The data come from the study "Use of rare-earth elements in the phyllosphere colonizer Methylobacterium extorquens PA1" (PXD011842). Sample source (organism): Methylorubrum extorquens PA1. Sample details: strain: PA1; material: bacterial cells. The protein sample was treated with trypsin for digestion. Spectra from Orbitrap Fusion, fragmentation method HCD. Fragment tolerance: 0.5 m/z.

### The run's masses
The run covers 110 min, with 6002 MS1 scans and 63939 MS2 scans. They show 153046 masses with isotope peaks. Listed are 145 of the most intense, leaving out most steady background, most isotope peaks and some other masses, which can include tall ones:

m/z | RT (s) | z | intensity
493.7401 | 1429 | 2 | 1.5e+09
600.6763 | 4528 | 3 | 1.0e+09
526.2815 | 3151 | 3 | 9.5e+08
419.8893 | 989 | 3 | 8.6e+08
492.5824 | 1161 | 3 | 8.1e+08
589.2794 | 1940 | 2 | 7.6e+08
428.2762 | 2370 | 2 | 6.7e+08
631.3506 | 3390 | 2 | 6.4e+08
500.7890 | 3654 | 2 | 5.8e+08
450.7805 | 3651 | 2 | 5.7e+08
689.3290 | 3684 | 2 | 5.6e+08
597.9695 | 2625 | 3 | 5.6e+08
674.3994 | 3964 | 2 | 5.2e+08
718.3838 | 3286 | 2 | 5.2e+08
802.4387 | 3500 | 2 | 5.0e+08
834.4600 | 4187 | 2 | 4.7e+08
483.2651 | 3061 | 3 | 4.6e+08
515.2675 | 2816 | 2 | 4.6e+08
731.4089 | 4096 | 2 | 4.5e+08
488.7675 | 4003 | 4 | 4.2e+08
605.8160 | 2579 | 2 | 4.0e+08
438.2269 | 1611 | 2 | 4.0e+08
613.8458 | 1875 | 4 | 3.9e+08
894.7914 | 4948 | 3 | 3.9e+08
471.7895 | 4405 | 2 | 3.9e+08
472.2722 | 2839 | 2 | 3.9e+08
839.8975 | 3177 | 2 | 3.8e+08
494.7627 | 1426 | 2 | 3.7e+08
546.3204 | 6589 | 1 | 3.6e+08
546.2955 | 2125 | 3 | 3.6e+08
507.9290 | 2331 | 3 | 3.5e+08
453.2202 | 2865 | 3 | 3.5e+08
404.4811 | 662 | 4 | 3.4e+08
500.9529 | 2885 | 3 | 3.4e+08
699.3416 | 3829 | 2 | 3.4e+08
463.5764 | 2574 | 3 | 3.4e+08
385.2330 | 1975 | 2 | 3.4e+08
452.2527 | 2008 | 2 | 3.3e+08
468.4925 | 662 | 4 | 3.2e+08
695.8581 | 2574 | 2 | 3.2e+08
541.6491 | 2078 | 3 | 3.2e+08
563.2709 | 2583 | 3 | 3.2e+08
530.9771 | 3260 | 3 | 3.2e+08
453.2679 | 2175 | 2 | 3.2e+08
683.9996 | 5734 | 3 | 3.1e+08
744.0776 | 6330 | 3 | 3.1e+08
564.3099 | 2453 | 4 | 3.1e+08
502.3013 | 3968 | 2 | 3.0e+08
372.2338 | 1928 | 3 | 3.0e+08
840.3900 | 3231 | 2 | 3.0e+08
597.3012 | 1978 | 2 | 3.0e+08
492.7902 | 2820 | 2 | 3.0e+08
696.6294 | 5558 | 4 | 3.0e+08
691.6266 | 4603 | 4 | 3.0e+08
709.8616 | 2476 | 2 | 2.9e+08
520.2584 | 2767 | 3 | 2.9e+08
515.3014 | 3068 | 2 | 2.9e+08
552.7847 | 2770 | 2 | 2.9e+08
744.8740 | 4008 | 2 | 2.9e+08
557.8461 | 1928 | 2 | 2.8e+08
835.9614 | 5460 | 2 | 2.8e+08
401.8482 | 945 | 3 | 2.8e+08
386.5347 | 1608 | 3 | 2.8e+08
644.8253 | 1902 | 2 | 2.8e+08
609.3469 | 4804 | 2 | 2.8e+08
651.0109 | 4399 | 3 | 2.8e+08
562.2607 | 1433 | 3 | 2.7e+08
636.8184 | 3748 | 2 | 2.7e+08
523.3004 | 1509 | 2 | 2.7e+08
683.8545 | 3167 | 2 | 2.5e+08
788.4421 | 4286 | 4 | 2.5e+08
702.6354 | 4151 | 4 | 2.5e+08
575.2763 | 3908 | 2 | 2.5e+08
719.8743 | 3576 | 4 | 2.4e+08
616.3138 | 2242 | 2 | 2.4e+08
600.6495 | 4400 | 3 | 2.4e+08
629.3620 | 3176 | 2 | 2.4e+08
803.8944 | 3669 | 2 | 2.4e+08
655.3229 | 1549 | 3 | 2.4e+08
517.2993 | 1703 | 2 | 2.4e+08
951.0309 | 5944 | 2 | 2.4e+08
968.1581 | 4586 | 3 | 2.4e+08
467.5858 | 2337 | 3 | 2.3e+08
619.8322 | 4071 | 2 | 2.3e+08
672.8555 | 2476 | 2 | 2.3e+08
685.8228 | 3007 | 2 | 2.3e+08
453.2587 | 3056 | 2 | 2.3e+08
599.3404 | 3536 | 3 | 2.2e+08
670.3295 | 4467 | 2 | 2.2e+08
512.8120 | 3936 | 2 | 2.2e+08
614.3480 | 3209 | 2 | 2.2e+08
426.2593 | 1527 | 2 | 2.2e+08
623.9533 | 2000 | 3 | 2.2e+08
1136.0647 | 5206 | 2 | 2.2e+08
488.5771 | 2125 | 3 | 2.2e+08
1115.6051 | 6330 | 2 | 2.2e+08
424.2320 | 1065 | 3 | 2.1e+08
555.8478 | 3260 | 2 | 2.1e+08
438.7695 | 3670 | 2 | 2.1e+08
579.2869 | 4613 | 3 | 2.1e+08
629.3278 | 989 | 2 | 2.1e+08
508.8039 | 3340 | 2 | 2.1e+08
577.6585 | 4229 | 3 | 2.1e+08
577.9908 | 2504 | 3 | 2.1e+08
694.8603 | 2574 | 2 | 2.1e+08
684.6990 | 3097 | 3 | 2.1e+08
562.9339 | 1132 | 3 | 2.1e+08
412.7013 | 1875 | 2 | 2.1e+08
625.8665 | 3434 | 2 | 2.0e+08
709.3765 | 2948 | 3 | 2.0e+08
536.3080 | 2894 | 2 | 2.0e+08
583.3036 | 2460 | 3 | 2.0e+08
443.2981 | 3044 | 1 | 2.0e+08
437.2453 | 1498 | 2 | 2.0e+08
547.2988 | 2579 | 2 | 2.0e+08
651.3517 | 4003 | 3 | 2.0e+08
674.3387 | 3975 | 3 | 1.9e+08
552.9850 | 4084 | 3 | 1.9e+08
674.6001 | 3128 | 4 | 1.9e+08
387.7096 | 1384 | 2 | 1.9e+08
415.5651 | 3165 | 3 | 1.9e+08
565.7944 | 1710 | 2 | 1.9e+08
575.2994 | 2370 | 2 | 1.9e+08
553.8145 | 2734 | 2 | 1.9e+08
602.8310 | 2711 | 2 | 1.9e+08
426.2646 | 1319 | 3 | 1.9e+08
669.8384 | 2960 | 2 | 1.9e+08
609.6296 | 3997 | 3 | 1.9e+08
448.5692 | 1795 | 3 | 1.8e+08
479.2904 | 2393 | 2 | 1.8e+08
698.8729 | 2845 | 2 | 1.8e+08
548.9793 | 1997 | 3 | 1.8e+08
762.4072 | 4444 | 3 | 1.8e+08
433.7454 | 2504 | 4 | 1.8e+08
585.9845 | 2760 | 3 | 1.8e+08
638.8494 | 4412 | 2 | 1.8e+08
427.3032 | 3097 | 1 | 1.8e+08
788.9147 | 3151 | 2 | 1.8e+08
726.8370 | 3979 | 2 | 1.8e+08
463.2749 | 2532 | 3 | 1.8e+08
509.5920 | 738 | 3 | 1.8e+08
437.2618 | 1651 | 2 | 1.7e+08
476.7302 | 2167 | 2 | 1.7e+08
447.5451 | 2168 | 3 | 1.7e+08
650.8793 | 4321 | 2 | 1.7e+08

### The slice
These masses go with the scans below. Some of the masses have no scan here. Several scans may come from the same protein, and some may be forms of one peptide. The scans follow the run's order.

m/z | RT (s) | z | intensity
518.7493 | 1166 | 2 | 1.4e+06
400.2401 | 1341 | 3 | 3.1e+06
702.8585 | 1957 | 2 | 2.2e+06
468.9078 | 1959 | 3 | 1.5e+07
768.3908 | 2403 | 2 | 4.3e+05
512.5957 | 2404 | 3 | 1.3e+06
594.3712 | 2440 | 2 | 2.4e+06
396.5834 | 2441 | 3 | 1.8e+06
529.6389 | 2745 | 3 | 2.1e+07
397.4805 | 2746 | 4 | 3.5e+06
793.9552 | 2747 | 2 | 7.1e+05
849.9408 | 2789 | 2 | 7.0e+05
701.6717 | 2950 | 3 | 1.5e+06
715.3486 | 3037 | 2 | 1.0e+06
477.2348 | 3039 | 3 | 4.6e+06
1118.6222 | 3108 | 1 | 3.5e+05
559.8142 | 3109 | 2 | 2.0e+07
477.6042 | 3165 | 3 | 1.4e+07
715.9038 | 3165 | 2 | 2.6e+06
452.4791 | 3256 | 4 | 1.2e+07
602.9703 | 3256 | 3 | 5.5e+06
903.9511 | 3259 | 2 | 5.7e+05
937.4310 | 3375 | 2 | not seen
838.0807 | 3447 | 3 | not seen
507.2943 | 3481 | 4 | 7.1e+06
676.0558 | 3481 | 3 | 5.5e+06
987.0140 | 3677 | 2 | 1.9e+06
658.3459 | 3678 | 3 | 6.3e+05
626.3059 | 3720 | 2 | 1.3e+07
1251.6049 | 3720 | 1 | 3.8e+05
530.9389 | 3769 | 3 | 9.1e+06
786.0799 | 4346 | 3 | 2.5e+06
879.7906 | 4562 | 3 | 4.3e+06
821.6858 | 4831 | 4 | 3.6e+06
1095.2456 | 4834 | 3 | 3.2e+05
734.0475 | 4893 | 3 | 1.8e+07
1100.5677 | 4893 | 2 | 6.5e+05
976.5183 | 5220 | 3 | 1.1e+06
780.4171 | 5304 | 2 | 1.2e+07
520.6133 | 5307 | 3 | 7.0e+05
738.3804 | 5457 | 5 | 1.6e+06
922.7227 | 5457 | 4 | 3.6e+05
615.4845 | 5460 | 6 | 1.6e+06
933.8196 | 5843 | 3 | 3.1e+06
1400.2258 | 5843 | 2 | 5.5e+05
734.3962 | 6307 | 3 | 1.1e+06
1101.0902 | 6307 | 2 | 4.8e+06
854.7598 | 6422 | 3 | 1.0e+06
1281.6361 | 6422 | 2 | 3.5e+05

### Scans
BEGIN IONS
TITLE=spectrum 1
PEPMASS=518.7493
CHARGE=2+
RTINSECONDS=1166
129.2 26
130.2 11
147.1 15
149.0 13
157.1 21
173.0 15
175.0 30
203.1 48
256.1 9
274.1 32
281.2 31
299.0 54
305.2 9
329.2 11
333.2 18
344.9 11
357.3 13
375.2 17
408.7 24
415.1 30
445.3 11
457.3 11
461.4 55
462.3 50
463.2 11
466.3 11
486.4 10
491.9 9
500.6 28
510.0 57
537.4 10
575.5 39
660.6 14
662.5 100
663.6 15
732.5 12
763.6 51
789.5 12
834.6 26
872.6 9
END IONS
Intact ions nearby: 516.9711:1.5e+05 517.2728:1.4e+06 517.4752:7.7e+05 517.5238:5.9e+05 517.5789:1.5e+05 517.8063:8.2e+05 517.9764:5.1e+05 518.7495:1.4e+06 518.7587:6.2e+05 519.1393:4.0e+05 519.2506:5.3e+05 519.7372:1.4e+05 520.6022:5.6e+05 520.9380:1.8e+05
Match: SDATSIEASR
Chance of being right: 99%
Fragment ions:
ion	m/z
y1-18	157.1
y1 or a2	175.0
b2	203.1
b3-18	256.1
b3	274.1
y3	333.2
b4-18	357.3
b4	375.2
precursor-18(2+)	510.0
y5	575.5
y6	662.5
y6 13C	663.6
y7	763.6
y8	834.6

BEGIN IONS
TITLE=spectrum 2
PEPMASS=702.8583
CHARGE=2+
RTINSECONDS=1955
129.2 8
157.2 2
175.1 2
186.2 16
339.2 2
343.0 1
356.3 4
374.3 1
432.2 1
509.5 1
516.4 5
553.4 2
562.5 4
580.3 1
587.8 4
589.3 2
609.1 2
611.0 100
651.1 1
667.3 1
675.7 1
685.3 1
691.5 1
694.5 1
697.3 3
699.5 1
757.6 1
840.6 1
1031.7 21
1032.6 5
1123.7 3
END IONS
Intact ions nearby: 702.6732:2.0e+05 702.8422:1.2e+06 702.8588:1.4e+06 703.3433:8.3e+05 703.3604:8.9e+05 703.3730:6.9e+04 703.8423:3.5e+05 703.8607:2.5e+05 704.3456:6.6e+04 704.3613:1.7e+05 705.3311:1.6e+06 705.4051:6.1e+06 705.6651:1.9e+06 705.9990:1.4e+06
Match: GMGKPC[Carbamidomethyl]VSGVGSIR
Chance of being right: 90%
Fragment ions:
ion	m/z
y1	175.1
b4-18	356.3
y10(2+)	516.4
y12(2+)	609.1
y10	1031.7
y10 13C	1032.6

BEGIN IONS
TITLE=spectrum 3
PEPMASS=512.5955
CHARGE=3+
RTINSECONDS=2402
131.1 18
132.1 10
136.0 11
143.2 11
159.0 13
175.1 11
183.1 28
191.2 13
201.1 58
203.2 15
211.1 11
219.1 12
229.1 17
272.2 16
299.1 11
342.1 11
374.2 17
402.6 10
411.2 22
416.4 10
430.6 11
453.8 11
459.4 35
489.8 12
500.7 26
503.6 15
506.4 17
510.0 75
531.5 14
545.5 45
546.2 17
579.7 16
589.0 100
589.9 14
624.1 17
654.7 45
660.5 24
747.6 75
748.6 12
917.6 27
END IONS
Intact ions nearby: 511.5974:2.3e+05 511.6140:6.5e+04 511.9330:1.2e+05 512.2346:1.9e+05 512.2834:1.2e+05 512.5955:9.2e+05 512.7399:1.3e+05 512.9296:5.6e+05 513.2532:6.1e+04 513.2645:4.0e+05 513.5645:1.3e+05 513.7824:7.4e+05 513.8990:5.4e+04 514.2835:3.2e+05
Match: EVMSATGISEDKIR
Chance of being right: 99%
Fragment ions:
ion	m/z
y1	175.1
b2	229.1
y3	416.4
y8(2+)	459.4
b10(2+)	503.6
y9(2+)	510.0
y4	531.5
y10(2+)	545.5
y11(2+)	589.0
y12(2+)	654.7
y5	660.5
y6	747.6
y6 13C	748.6
y8	917.6

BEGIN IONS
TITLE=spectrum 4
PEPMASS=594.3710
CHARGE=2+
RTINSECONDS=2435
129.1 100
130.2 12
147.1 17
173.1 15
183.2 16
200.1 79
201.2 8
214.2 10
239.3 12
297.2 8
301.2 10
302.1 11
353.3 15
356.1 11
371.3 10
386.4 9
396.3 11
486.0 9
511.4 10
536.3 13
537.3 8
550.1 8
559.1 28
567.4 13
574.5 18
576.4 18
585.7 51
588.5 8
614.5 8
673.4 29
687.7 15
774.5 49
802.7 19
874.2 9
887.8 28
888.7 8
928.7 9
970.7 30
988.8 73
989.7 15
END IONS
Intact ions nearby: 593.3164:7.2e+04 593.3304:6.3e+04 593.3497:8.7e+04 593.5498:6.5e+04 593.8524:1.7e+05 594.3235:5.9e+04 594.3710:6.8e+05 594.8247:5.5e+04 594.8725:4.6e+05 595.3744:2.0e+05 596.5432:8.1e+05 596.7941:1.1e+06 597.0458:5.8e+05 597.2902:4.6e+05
Match: AKTLTVGGVTLK
Chance of being right: 99%
Fragment ions:
ion	m/z
y1-18	129.1
y1	147.1
b2-17	183.2
b2	200.1
b3	301.2
a4	386.4
b4-18	396.3
y11-18(2+)	550.1
y11(2+)	559.1
y6	574.5
precursor-18(2+)	585.7
b6	614.5
y7	673.4
y8	774.5
y9	887.8
y9 13C	888.7
b10	928.7
y10-18	970.7
y10	988.8
y10 13C	989.7

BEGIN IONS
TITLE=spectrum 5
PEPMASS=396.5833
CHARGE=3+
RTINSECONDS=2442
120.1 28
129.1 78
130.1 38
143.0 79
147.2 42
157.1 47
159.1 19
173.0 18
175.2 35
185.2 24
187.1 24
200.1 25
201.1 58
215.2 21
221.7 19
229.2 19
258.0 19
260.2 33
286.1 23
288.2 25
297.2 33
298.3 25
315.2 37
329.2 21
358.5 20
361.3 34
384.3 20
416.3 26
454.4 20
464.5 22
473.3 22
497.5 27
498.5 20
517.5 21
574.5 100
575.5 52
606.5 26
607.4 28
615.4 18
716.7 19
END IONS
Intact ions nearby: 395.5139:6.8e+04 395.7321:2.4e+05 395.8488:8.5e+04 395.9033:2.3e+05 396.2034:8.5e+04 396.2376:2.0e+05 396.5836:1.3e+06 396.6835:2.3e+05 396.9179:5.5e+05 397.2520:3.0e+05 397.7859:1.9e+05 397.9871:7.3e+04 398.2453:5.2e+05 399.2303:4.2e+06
The same neutral mass as scan 4, in a different charge state and at about the same time. Recurring here: that scan's b2, y1 and y6.
Match: AKTLTVGGVTLK
Chance of being right: 99%
Fragment ions:
ion	m/z
y1-18	129.1
y1	147.2
b2	200.1
y2	260.2
y3	361.3
y5	517.5
y6	574.5

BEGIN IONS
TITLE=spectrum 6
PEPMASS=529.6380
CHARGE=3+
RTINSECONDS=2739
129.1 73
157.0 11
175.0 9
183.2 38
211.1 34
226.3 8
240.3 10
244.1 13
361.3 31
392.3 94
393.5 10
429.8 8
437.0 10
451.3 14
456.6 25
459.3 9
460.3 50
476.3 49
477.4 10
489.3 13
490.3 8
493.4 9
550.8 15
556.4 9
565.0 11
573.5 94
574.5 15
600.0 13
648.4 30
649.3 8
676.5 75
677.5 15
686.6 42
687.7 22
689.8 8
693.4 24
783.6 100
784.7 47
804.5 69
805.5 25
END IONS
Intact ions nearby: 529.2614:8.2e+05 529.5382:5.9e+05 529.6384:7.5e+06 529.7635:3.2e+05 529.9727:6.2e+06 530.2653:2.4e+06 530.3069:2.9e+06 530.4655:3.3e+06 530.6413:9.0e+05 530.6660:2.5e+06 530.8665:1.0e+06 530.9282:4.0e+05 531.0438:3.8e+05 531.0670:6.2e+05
Match: RFGDAEKPLLVSVR
Chance of being right: 99%
Fragment ions:
ion	m/z
a1	129.1
y3 or b3	361.3
y7(2+)	392.3
b8(2+)	451.3
y8(2+)	456.6
b4-17	459.3
y4	460.3
b4	476.3
b4 13C	477.4
y10(2+) or y5-17	556.4
y5	573.5
y5 13C	574.5
a6 or b12-18(2+)	648.4
b6	676.5
b6 13C	677.5
y6	686.6
y6 13C	687.7
y7	783.6
y7 13C	784.7
b7	804.5
b7 13C	805.5

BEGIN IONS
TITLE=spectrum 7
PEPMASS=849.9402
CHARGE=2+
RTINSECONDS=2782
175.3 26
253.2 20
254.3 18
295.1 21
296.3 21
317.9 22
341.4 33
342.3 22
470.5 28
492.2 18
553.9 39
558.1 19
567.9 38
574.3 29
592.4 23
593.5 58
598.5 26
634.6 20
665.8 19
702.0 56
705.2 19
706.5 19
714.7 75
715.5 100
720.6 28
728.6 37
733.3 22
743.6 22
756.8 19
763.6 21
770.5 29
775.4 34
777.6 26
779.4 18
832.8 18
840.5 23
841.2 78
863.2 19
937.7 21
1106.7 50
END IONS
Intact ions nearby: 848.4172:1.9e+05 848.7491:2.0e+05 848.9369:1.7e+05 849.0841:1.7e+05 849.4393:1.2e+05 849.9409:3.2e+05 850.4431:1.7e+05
Match: IRELSEHNPMLGFR
Chance of being right: 90%
Fragment ions:
ion	m/z
y1	175.3
b2-17	253.2
y4	492.2
y12(2+)	715.5
y6	720.6
b6	728.6
precursor-18(2+)	841.2

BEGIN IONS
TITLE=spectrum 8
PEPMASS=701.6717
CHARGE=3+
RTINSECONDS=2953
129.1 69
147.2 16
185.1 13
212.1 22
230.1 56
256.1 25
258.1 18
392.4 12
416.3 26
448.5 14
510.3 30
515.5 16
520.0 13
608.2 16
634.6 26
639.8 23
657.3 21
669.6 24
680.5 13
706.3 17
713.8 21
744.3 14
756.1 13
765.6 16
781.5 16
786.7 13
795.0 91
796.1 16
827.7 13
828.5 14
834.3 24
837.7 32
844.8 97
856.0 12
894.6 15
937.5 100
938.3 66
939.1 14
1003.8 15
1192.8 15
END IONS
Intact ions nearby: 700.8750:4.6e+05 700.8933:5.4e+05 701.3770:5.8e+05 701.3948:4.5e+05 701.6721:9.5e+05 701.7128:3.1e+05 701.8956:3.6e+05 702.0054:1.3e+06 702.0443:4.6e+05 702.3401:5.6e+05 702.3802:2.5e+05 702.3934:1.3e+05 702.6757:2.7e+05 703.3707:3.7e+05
Match: TKWVYSFGDGKAEGEAAMR
Chance of being right: 99%
Fragment ions:
ion	m/z
b2	230.1
b3	416.3
y4	448.5
y10(2+)	510.3
b4	515.5
y6	634.6
y14(2+)	713.8
b6	765.6
y15(2+)	795.0
b15(2+)	828.5
y8	834.3
y16(2+)	844.8
b7-18	894.6
y17(2+)	937.5

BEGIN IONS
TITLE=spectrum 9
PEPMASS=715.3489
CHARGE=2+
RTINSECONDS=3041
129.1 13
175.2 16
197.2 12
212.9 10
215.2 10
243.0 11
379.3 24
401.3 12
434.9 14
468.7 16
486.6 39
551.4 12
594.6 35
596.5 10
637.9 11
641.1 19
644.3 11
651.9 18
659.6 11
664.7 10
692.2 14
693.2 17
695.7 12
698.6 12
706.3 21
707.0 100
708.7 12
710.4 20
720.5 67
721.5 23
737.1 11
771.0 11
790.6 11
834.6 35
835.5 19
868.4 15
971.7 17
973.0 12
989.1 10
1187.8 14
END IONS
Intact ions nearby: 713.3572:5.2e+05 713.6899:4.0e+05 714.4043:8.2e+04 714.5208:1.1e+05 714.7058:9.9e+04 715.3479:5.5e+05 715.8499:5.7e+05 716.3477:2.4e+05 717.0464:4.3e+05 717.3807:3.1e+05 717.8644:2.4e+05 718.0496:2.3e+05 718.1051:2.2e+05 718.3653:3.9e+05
Match: ELSEHNPMLGFR
Chance of being right: 99%
Fragment ions:
ion	m/z
y1	175.2
a2	215.2
y3	379.3
y8(2+)	486.6
y10(2+)	594.6
b5	596.5
precursor-18(2+)	706.3
b6	710.4
y6	720.5
y6 13C	721.5
y7	834.6
y7 13C	835.5
y8	971.7

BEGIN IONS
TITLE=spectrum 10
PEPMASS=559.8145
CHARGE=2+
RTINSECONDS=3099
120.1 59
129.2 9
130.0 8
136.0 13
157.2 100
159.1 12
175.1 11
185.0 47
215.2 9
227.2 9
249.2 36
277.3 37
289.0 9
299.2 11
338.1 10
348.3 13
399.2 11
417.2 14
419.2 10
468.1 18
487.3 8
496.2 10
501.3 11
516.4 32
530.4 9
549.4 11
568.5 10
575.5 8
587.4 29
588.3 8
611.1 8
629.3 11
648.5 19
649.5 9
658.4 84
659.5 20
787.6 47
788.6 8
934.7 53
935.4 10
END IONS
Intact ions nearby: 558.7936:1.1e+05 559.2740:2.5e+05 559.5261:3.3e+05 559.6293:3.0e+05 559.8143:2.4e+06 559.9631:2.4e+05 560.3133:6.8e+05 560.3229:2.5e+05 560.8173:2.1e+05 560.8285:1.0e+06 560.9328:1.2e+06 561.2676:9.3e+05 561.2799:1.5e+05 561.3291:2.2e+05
Match: AIFEAAVQAAK
Chance of being right: 99%
Fragment ions:
ion	m/z
imm. F	120.1
y1-18	129.2
a2	157.2
b2	185.0
y4-18	399.2
y4	417.2
y5	516.4
y6	587.4
y6 13C	588.3
y7	658.4
y7 13C	659.5
y8	787.6
y8 13C	788.6
y9	934.7

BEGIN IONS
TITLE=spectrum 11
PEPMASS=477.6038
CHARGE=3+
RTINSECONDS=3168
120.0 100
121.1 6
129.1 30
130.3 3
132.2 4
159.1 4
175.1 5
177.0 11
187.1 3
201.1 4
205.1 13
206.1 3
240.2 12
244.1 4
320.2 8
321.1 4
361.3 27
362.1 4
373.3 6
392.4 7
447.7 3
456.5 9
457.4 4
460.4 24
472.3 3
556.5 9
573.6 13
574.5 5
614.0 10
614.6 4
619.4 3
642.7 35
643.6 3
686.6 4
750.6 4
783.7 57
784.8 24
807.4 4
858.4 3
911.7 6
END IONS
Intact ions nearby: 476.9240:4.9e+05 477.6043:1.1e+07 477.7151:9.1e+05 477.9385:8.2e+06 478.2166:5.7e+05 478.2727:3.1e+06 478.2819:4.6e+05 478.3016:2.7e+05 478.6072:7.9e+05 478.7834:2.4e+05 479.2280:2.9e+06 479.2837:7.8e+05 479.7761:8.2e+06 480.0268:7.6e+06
Compared with scan 6, this peptide measures about 156.10 Da lighter. The peaks in common include that scan's y4, y5, y6, y7, y7(2+) and y8(2+). Shifted by that mass: scan 6's b4 to 320.2 (b3 here).
Match: FGDAEKPLLVSVR
Chance of being right: 99%
Fragment ions:
ion	m/z
imm. F	120.0
y1	175.1
b2-18	187.1
b2	205.1
b3	320.2
y3	361.3
y7(2+)	392.4
y8(2+)	456.5
y4	460.4
y10(2+)	556.5
y5	573.6
y5 13C	574.5
y11(2+)	614.0
y12(2+)	642.7
y6	686.6
y7	783.7
y7 13C	784.8
b8	858.4
y8	911.7

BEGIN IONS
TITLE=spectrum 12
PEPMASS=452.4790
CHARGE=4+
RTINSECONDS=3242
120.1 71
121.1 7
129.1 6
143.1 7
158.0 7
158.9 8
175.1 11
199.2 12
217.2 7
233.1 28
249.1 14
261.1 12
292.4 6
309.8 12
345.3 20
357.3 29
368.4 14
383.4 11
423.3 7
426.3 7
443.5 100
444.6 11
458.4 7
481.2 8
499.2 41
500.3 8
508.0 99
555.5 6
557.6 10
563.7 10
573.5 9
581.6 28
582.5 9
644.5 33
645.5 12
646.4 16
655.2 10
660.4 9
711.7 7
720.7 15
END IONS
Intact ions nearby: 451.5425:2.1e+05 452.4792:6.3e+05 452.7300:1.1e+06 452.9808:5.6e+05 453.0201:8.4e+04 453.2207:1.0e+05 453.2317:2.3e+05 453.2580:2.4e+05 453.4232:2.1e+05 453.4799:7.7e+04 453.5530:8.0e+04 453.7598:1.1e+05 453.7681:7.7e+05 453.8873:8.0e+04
Match: TEHMFFEGDRIVAVR
Chance of being right: 99%
Fragment ions:
ion	m/z
imm. F	120.1
y1	175.1
y3	345.3
y6(2+)	357.3
b3	368.4
y4-18	426.3
y8(2+)	443.5
b4	499.2
b4 13C	500.3
y9(2+)	508.0
y5	557.6
y10(2+)	581.6
b5	646.4
y11(2+)	655.2
y12(2+)	720.7

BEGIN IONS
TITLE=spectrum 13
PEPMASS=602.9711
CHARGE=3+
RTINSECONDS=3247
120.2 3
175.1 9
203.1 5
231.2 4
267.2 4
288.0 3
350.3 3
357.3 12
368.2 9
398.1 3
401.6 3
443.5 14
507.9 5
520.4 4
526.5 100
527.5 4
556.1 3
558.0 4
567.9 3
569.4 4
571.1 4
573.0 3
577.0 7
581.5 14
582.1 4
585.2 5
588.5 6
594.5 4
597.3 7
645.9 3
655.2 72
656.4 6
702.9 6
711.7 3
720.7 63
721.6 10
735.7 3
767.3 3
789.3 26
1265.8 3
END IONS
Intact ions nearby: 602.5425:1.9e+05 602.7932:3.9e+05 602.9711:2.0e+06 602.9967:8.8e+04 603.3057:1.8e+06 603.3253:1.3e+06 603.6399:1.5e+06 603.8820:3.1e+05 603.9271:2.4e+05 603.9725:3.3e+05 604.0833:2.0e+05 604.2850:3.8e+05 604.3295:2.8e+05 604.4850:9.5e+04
The same neutral mass as scan 12, in a different charge state and at about the same time. Shared peaks include scan 12's b3, y1, y6(2+), y8(2+), y9(2+), y10(2+), y11(2+) and y12(2+).
Match: TEHMFFEGDRIVAVR
Chance of being right: 99%
Fragment ions:
ion	m/z
imm. F	120.2
y1	175.1
a2	203.1
b2	231.2
y6(2+)	357.3
b3	368.2
y8(2+)	443.5
y9(2+)	507.9
y13(3+)	526.5
y14(3+)	569.4
y10(2+)	581.5
precursor-18(3+)	597.3
y11(2+)	655.2
y12(2+)	720.7
b13(2+)	767.3
y13(2+)	789.3

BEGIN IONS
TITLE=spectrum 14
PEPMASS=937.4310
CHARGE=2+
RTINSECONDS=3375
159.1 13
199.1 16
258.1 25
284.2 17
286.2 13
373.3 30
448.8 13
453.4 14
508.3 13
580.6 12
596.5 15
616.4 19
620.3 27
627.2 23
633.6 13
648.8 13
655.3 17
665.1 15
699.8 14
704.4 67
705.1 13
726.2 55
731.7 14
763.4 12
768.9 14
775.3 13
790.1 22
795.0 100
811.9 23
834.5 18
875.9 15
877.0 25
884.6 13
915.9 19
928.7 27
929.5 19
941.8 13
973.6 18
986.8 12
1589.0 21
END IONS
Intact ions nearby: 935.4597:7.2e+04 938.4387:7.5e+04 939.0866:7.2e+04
Compared with scan 8, the neutral mass is about 229.15 Da lighter. Shared peaks include that scan's y8 and y15(2+). Shifted by that mass: scan 8's b4 to 286.2 (b2 here).
Match: WVYSFGDGKAEGEAAMR
Chance of being right: 90%
Fragment ions:
ion	m/z
a2	258.1
b2	286.2
a4	508.3
y12(2+)	596.5
y6-18	616.4
a5	655.3
y14-18(2+)	704.4
y7	763.4
y15(2+)	795.0
y8	834.5
precursor-18(2+)	928.7

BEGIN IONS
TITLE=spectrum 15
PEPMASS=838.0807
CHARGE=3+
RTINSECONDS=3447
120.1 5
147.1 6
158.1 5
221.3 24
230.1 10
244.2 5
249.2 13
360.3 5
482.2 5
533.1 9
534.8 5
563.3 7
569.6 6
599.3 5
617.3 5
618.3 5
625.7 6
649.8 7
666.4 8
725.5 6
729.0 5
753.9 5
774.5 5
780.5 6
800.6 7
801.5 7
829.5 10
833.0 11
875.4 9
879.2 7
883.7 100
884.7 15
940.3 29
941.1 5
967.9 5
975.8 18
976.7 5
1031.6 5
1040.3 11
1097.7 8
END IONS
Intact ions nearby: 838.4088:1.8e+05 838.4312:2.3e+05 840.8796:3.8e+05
Match: TFANEALPYIADEHAHSATLANR
Chance of being right: 90%
Fragment ions:
ion	m/z
imm. F	120.1
y1-17	158.1
a2	221.3
b2	249.2
y3	360.3
b5	563.3
b6-17	617.3
y16(2+)	883.7
y17(2+) or y9	940.3
y18(2+)	975.8
y19(2+)	1040.3

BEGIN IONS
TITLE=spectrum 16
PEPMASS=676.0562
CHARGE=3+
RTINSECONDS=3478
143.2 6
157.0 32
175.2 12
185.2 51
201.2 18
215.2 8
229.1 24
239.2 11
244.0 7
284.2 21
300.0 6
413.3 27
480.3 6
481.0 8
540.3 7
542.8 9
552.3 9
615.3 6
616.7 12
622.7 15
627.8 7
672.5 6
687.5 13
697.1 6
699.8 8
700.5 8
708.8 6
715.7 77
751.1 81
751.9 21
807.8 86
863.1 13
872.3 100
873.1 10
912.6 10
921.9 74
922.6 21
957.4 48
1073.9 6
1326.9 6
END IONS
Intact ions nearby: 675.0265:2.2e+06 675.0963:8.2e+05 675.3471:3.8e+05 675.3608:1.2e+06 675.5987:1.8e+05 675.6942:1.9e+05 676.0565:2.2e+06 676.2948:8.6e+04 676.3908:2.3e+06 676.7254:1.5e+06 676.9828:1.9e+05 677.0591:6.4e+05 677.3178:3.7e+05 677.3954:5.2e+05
Match: IAVELAGEGLISKEEAIKR
Chance of being right: 99%
Fragment ions:
ion	m/z
a2 or y1-18	157.0
y1	175.2
b2	185.2
y4(2+)	244.0
b3	284.2
b4	413.3
y8(2+)	481.0
y5	616.7
y11(2+)	622.7
b14-18(2+)	697.1
y13(2+)	715.7
y14(2+)	751.1
y15(2+)	807.8
y16(2+)	872.3
y17-18(2+)	912.6
y17(2+)	921.9
y18(2+)	957.4
y9	1073.9

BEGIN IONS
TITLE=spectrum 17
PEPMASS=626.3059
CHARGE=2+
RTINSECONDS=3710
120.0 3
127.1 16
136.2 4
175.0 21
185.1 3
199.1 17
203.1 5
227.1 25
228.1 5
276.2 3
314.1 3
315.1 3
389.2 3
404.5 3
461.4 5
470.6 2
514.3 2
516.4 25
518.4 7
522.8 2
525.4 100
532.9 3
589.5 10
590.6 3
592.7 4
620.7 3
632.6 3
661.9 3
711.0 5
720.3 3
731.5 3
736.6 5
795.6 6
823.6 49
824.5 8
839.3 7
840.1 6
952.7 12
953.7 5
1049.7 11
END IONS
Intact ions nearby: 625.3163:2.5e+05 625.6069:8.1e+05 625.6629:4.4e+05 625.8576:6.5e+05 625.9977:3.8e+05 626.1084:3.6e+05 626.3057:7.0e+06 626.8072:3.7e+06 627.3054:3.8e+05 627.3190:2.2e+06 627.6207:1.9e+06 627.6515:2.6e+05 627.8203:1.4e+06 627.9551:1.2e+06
Match: AMPESFAELTR
Chance of being right: 99%
Fragment ions:
ion	m/z
y1 or a2	175.0
b2-18	185.1
b2	203.1
y2	276.2
y3	389.2
b5	516.4
y4	518.4
y9(2+)	525.4
y5	589.5
y5 13C	590.6
y6	736.6
y7	823.6
y7 13C	824.5
y8	952.7
y8 13C	953.7
y9	1049.7

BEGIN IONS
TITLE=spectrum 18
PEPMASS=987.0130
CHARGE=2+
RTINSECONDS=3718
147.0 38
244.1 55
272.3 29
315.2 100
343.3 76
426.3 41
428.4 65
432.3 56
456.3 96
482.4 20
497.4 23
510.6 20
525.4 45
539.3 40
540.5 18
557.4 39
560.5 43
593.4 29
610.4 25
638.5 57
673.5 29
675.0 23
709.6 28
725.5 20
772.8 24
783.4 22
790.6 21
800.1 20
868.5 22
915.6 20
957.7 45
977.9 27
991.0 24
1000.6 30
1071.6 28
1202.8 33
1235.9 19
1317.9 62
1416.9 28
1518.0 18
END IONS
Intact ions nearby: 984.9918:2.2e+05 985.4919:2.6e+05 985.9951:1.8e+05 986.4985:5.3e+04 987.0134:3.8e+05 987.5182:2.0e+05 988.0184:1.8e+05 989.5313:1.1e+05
Match: AGDVITVDGSTGQVIQGEVK
Chance of being right: 99%
Fragment ions:
ion	m/z
y1	147.0
b3	244.1
a4	315.2
b4	343.3
a5	428.4
y4	432.3
b5	456.3
b6-18	539.3
b6	557.4
y5	560.5
b7-18	638.5
y6	673.5
y7	772.8
b10	915.6
y9	957.7
precursor-18(2+)	977.9
y12	1202.8
y13	1317.9
y14	1416.9
y15	1518.0

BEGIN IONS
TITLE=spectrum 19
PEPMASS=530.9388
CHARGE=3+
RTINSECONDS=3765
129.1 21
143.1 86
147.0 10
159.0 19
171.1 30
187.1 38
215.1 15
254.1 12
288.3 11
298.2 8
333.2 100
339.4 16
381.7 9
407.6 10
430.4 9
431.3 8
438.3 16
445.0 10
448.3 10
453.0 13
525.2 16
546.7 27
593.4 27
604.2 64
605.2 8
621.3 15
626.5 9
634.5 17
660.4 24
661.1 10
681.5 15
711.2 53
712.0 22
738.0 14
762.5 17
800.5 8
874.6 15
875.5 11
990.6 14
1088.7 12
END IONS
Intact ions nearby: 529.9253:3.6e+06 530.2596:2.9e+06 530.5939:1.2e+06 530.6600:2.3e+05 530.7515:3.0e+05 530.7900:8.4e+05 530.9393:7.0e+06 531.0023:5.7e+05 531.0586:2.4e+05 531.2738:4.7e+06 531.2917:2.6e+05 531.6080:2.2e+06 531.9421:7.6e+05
Match: GLTLDTDLKADDWK
Chance of being right: 99%
Fragment ions:
ion	m/z
y1-18	129.1
a2	143.1
y1	147.0
imm. W	159.0
b2	171.1
y2	333.2
y3-18	430.4
y7(2+)	438.3
y3	448.3
precursor-18(3+)	525.2
y9(2+)	546.7
y10(2+)	604.2
y5	634.5
y11(2+)	660.4
y12(2+)	711.2
y6	762.5
y8	990.6

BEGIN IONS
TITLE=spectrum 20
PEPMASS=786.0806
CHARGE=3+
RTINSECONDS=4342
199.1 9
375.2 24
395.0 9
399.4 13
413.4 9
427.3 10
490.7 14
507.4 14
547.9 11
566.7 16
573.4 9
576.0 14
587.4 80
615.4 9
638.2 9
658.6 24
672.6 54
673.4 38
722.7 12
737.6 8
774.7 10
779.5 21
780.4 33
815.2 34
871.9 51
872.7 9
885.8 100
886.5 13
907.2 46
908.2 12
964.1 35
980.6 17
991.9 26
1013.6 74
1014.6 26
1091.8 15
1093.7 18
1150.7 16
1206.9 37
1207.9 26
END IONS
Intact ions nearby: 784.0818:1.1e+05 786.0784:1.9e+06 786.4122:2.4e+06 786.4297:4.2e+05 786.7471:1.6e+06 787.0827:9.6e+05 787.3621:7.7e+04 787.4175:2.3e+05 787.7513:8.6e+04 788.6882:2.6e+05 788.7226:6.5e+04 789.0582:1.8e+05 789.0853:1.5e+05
Match: RIEPGALDQLLHPTIDPDAER
Chance of being right: 99%
Fragment ions:
ion	m/z
y3	375.2
b3	399.4
y9(2+)	507.4
y10(2+)	576.0
y5	587.4
b12(2+)	672.6
b7	737.6
precursor-18(3+)	780.4
y7	815.2
b16(2+)	885.8
b9	980.6
b18(2+)	991.9
y9	1013.6
y9 13C	1014.6
b20(2+) or y20-18(2+)	1091.8
b10	1093.7
y10	1150.7
b11	1206.9
b11 13C	1207.9

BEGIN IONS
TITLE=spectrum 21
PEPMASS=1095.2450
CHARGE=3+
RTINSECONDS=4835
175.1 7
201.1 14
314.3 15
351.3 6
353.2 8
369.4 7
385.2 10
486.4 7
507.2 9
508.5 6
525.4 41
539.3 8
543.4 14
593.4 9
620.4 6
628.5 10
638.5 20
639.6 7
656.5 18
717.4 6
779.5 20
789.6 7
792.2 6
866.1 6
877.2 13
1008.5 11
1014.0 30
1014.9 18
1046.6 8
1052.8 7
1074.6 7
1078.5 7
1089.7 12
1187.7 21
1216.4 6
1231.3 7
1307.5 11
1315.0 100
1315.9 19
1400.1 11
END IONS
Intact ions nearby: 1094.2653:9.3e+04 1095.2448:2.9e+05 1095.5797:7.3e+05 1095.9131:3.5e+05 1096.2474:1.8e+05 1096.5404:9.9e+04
Match: TVIATGLPASPGAAVGEIVFNSEEAEAAKKAER
Chance of being right: 90%
Fragment ions:
ion	m/z
y1	175.1
b2	201.1
b3	314.3
b4	385.2
b6-18	525.4
b6	543.4
b7-18	638.5
b7-18 13C	639.6
b7	656.5
y23(3+)	792.2
y26(3+)	877.2
b11	1008.5
y20(2+)	1074.6
y26(2+)	1315.0
y28(2+)	1400.1

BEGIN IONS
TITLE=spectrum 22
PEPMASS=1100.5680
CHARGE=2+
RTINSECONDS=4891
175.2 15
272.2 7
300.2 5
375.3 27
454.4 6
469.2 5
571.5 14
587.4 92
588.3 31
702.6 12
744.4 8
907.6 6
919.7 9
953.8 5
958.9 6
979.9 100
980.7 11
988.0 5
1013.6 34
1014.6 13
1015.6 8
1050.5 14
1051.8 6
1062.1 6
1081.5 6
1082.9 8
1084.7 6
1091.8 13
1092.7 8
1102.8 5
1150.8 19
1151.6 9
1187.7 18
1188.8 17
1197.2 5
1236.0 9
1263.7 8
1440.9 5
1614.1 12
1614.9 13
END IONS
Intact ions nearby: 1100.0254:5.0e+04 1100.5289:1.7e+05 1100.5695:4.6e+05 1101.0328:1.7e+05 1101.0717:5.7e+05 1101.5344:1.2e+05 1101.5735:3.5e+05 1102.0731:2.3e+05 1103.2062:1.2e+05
Against scan 20, this peptide measures about 156.10 Da lighter. The peaks in common include scan 20's y3, y5, y9 and y10. Moved by the same mass: that scan's b11 to 1050.5 (b10 here).
Match: IEPGALDQLLHPTIDPDAER
Chance of being right: 90%
Fragment ions:
ion	m/z
y1	175.2
y3	375.3
y5	587.4
y5 13C	588.3
y6	702.6
b9-18	919.7
y18(2+)	979.9
y9	1013.6
y9 13C	1014.6
b10	1050.5
precursor-18(2+)	1091.8
y10	1150.8
y10 13C	1151.6
b11	1187.7
b11 13C	1188.8
y11	1263.7
b15	1614.1

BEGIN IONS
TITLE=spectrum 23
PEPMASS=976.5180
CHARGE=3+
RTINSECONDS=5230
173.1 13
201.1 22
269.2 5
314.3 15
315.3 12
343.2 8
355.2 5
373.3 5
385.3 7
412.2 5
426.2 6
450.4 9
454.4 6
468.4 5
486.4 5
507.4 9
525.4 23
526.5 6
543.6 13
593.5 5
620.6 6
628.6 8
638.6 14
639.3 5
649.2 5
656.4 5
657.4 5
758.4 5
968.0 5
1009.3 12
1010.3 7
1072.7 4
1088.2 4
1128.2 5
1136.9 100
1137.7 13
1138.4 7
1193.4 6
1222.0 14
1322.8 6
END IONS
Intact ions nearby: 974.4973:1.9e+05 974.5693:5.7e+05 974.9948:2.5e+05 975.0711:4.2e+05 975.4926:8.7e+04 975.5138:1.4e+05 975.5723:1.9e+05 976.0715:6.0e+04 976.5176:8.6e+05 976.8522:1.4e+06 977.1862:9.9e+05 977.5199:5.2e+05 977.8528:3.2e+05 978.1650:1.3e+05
Compared with scan 21, this peptide measures about 356.18 Da lighter. Recurring here: scan 21's b2, b3, b4, b6 and b7. Moved by the same mass, divided by the ion's charge: scan 21's y26(3+) to 758.4 (y23(3+) here), y28(2+) to 1222.0 (y25(2+) here).
Match: TVIATGLPASPGAAVGEIVFNSEEAEAAKK
Chance of being right: 90%
Fragment ions:
ion	m/z
a2	173.1
b2	201.1
b3	314.3
b4	385.3
b5-18	468.4
b5	486.4
b6-18	525.4
b6-18 13C	526.5
b6	543.6
a7	628.6
b7-18	638.6
b7	656.4
y23(3+)	758.4
y20(2+)	1009.3
y22(2+)	1088.2
y23(2+) or b13	1136.9
y24(2+)	1193.4
y25(2+)	1222.0
y12	1322.8

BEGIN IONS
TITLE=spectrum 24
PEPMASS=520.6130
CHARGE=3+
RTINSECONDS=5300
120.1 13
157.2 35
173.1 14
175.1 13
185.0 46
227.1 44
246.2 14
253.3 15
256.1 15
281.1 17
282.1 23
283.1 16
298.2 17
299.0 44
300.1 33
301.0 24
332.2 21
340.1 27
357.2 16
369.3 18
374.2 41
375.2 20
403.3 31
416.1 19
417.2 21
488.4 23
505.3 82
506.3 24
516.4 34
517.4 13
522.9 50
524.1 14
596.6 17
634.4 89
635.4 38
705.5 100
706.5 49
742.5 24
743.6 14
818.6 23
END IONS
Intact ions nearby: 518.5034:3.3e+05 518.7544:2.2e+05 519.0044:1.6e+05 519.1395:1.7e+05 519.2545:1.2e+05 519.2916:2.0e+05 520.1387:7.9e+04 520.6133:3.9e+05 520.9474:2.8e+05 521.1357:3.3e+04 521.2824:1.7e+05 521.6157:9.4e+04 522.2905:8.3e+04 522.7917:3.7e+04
Match: LAIAFPEIAEMQAR
Chance of being right: 99%
Fragment ions:
ion	m/z
imm. F	120.1
a2 or y1-18	157.2
y1	175.1
y2	246.2
y4(2+)	253.3
b3	298.2
b4	369.3
y3	374.2
y4-17 or a5	488.4
y4	505.3
y4 13C	506.3
b5	516.4
b5 13C	517.4
y9(2+)	522.9
y10(2+)	596.6
y5	634.4
y5 13C	635.4
y6	705.5
y6 13C	706.5
b7	742.5
b7 13C	743.6
y7	818.6

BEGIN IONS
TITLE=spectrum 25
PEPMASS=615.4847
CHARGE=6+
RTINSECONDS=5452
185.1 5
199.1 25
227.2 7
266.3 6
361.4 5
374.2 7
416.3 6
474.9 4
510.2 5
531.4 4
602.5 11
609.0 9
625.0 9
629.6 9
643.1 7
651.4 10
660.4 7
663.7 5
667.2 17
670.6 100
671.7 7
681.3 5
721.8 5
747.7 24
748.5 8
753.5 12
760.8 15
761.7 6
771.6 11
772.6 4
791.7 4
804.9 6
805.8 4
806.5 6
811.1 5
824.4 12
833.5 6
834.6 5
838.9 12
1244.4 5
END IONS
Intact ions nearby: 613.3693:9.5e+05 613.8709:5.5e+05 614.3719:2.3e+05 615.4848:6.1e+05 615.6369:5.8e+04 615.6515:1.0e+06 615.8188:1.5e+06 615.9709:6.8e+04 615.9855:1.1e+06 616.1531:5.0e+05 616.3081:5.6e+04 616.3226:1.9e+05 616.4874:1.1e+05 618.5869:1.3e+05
Relative to scan 3, the neutral mass is about 2152.10 Da heavier. Shared peaks include scan 3's y3, y4, y5 and y6.
Match: LLDPPLHEFLPHTDEEIREVMSATGISEDKIR
Chance of being right: 90%
Fragment ions:
ion	m/z
a2	199.1
b2	227.2
y4(2+)	266.3
y6(2+)	374.2
y3	416.3
y4	531.4
y16(3+)	602.5
y5	660.4
y6	747.7
y6 13C	748.5
y20(3+)	760.8

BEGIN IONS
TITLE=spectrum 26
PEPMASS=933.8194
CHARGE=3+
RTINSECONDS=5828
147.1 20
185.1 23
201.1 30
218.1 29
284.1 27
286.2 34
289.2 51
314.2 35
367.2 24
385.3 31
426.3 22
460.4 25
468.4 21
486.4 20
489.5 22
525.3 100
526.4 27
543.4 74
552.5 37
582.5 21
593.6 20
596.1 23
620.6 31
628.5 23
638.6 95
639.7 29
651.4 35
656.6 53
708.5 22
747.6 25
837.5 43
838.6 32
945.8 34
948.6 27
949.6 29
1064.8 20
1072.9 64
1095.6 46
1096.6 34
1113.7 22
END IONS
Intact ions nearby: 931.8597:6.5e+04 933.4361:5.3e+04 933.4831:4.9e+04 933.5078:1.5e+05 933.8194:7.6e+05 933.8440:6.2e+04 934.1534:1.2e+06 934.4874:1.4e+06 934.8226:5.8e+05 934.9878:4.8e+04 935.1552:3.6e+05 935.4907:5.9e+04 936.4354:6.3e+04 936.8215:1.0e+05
Compared with scan 23, the neutral mass is about 128.10 Da lighter. The peaks in common include that scan's b3, b4, b5, b6 and b7.
Match: TVIATGLPASPGAAVGEIVFNSEEAEAAK
Chance of being right: 90%
Fragment ions:
ion	m/z
y1	147.1
y2	218.1
a3	286.2
y3	289.2
b3	314.2
b4-18	367.2
b4	385.3
b5-18	468.4
b5	486.4
y5	489.5
b6-18	525.3
b6-18 13C	526.4
b6	543.4
a7	628.5
b7	656.6
y7 or y14(2+)	747.6
y9	948.6
y22(2+)	1072.9
y10	1095.6
y10 13C	1096.6

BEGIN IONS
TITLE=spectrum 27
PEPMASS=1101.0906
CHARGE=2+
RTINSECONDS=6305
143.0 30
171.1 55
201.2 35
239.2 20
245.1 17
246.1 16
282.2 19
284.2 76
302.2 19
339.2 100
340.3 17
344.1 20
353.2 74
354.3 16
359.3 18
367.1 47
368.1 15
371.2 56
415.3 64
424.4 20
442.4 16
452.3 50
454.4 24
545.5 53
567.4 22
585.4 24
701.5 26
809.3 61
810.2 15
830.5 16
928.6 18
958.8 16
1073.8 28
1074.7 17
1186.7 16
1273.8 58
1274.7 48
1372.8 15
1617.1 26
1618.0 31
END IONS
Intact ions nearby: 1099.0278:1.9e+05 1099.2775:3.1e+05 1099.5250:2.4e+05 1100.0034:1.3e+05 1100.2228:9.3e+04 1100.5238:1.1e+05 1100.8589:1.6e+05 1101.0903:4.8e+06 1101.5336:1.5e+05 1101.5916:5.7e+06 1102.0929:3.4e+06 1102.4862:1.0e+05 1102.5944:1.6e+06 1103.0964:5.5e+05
Match: GILSVDPFVSIDQEGVGELVK
Chance of being right: 99%
Fragment ions:
ion	m/z
a2	143.0
b2	171.1
b3	284.2
b4-18	353.2
b4-18 13C	354.3
y3	359.3
b4	371.2
a5	442.4
b5-18	452.3
y5	545.5
b6-18	567.4
b6	585.4
y7	701.5
y15(2+)	809.3
y8	830.5
b9	928.6
y9	958.8
y10	1073.8
y10 13C	1074.7
y11	1186.7
y12	1273.8
y12 13C	1274.7
y13	1372.8
y15	1617.1
y15 13C	1618.0

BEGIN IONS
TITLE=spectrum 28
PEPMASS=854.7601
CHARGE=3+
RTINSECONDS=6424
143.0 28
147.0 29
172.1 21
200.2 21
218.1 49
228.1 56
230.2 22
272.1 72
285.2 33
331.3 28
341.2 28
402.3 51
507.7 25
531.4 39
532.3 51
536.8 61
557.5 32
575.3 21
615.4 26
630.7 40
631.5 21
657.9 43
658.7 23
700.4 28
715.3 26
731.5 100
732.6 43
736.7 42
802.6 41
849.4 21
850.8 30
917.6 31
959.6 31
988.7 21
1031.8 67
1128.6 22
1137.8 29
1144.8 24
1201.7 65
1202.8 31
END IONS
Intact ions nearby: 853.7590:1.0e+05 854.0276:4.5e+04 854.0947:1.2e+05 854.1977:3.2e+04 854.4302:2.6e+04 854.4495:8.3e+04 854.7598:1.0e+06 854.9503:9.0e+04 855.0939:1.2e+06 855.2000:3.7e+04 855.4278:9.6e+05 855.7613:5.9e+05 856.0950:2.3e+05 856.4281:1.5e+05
Match: ASMPGMMDTVLNLGLNDATVEALAK
Chance of being right: 99%
Fragment ions:
ion	m/z
y2-18	200.2
y2	218.1
y3	331.3
y4	402.3
y5	531.4
b6	575.3
y13(2+)	657.9
y14(2+)	715.3
y7	731.5
y7 13C	732.6
y8	802.6
y9	917.6
y10	1031.8
y11	1144.8
y12	1201.7

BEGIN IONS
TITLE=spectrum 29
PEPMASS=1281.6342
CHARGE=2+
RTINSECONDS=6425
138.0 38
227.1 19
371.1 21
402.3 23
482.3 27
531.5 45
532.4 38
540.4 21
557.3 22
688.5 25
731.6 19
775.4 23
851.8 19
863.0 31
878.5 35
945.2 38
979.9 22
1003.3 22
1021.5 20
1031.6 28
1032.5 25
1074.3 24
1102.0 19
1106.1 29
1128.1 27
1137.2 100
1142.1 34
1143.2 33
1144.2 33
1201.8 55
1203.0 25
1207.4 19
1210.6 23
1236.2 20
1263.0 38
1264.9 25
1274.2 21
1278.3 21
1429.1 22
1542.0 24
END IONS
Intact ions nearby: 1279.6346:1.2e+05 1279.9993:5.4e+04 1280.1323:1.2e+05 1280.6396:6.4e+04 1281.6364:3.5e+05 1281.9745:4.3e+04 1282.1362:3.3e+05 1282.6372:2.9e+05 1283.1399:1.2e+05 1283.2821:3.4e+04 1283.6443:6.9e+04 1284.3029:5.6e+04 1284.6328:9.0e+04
Same neutral mass as scan 28, at another charge and at about the same time. Recurring here: scan 28's y4, y5, y7, y10 and y12.
Match: ASMPGMMDTVLNLGLNDATVEALAK
Chance of being right: 90%
Fragment ions:
ion	m/z
y4	402.3
y5	531.5
b6-18	557.3
b7-18	688.5
y7	731.6
b10	1021.5
y10	1031.6
y22(2+)	1137.2
y12	1201.8
y14	1429.1
y15	1542.0

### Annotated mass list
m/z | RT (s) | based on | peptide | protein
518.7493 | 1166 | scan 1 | SDATSIEASR | DUF4142 domain-containing protein (A0A2N9AI62)
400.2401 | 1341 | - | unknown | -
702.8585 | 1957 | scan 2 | GMGKPC[Carbamidomethyl]VSGVGSIR | ppdK
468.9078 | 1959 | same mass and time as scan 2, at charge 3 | GMGKPC[Carbamidomethyl]VSGVGSIR | ppdK
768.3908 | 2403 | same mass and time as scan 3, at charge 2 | EVMSATGISEDKIR | ppdK
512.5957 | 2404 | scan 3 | EVMSATGISEDKIR | ppdK
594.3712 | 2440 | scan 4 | AKTLTVGGVTLK | ppdK
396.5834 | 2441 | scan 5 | AKTLTVGGVTLK | ppdK
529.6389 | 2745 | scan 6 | RFGDAEKPLLVSVR | ppdK
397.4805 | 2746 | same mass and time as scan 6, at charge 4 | RFGDAEKPLLVSVR | ppdK
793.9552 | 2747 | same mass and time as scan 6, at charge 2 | RFGDAEKPLLVSVR | ppdK
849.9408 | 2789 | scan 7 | IRELSEHNPMLGFR | ppdK
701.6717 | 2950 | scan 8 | TKWVYSFGDGKAEGEAAMR | ppdK
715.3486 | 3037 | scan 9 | ELSEHNPMLGFR | ppdK
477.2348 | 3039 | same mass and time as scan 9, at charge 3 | ELSEHNPMLGFR | ppdK
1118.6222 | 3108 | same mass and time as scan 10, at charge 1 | AIFEAAVQAAK | ppdK
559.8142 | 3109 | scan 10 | AIFEAAVQAAK | ppdK
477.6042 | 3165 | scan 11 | FGDAEKPLLVSVR | ppdK
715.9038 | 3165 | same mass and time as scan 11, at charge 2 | FGDAEKPLLVSVR | ppdK
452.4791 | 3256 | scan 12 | TEHMFFEGDRIVAVR | ppdK
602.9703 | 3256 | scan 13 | TEHMFFEGDRIVAVR | ppdK
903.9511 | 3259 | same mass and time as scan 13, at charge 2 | TEHMFFEGDRIVAVR | ppdK
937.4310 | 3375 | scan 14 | WVYSFGDGKAEGEAAMR | ppdK
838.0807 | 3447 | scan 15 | TFANEALPYIADEHAHSATLANR | DUF4142 domain-containing protein (A0A2N9AI62)
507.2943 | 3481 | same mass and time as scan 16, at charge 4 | IAVELAGEGLISKEEAIKR | ppdK
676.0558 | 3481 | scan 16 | IAVELAGEGLISKEEAIKR | ppdK
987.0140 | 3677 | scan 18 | AGDVITVDGSTGQVIQGEVK | ppdK
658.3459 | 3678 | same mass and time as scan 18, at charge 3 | AGDVITVDGSTGQVIQGEVK | ppdK
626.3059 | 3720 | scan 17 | AMPESFAELTR | ppdK
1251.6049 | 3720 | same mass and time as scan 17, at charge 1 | AMPESFAELTR | ppdK
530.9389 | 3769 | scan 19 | GLTLDTDLKADDWK | ppdK
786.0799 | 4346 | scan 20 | RIEPGALDQLLHPTIDPDAER | ppdK
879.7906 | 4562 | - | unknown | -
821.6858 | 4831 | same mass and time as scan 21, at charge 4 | TVIATGLPASPGAAVGEIVFNSEEAEAAKKAER | ppdK
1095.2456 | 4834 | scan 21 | TVIATGLPASPGAAVGEIVFNSEEAEAAKKAER | ppdK
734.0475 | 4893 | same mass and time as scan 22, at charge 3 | IEPGALDQLLHPTIDPDAER | ppdK
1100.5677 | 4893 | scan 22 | IEPGALDQLLHPTIDPDAER | ppdK
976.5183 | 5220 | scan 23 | TVIATGLPASPGAAVGEIVFNSEEAEAAKK | ppdK
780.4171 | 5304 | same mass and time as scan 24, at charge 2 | LAIAFPEIAEMQAR | ppdK
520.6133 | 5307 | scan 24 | LAIAFPEIAEMQAR | ppdK
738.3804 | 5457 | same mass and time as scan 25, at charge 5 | LLDPPLHEFLPHTDEEIREVMSATGISEDKIR | ppdK
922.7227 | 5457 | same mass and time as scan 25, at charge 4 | LLDPPLHEFLPHTDEEIREVMSATGISEDKIR | ppdK
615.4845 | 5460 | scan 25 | LLDPPLHEFLPHTDEEIREVMSATGISEDKIR | ppdK
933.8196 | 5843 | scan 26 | TVIATGLPASPGAAVGEIVFNSEEAEAAK | ppdK
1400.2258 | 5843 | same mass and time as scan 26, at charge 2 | TVIATGLPASPGAAVGEIVFNSEEAEAAK | ppdK
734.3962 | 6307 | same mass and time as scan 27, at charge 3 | GILSVDPFVSIDQEGVGELVK | ppdK
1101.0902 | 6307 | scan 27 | GILSVDPFVSIDQEGVGELVK | ppdK
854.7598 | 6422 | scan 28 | ASMPGMMDTVLNLGLNDATVEALAK | ppdK
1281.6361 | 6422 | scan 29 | ASMPGMMDTVLNLGLNDATVEALAK | ppdK

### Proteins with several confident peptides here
- Scans 1 and 15: 2 peptides of DUF4142 domain-containing protein (TK0001_0432, A0A2N9AI62, Methylorubrum extorquens). These scans cover residues 53-62 and 213-235 of its 238 residues.
- Scans 2, 3, 4, 5, 6, 7, 8, 9, 10, 11, 12, 13, 14, 16, 17, 18, 19, 20, 21, 22, 23, 24, 25, 26, 27, 28 and 29: 24 peptides of Pyruvate, phosphate dikinase (ppdK, A0A1P8QT29, Methylorubrum extorquens). These scans cover residues 2-20, 83-96, 101-125, 168-181, 312-322, 364-435, 475-488, 493-524, 575-589, 631-662, 665-678, 682-706 and 806-826 of its 888 residues.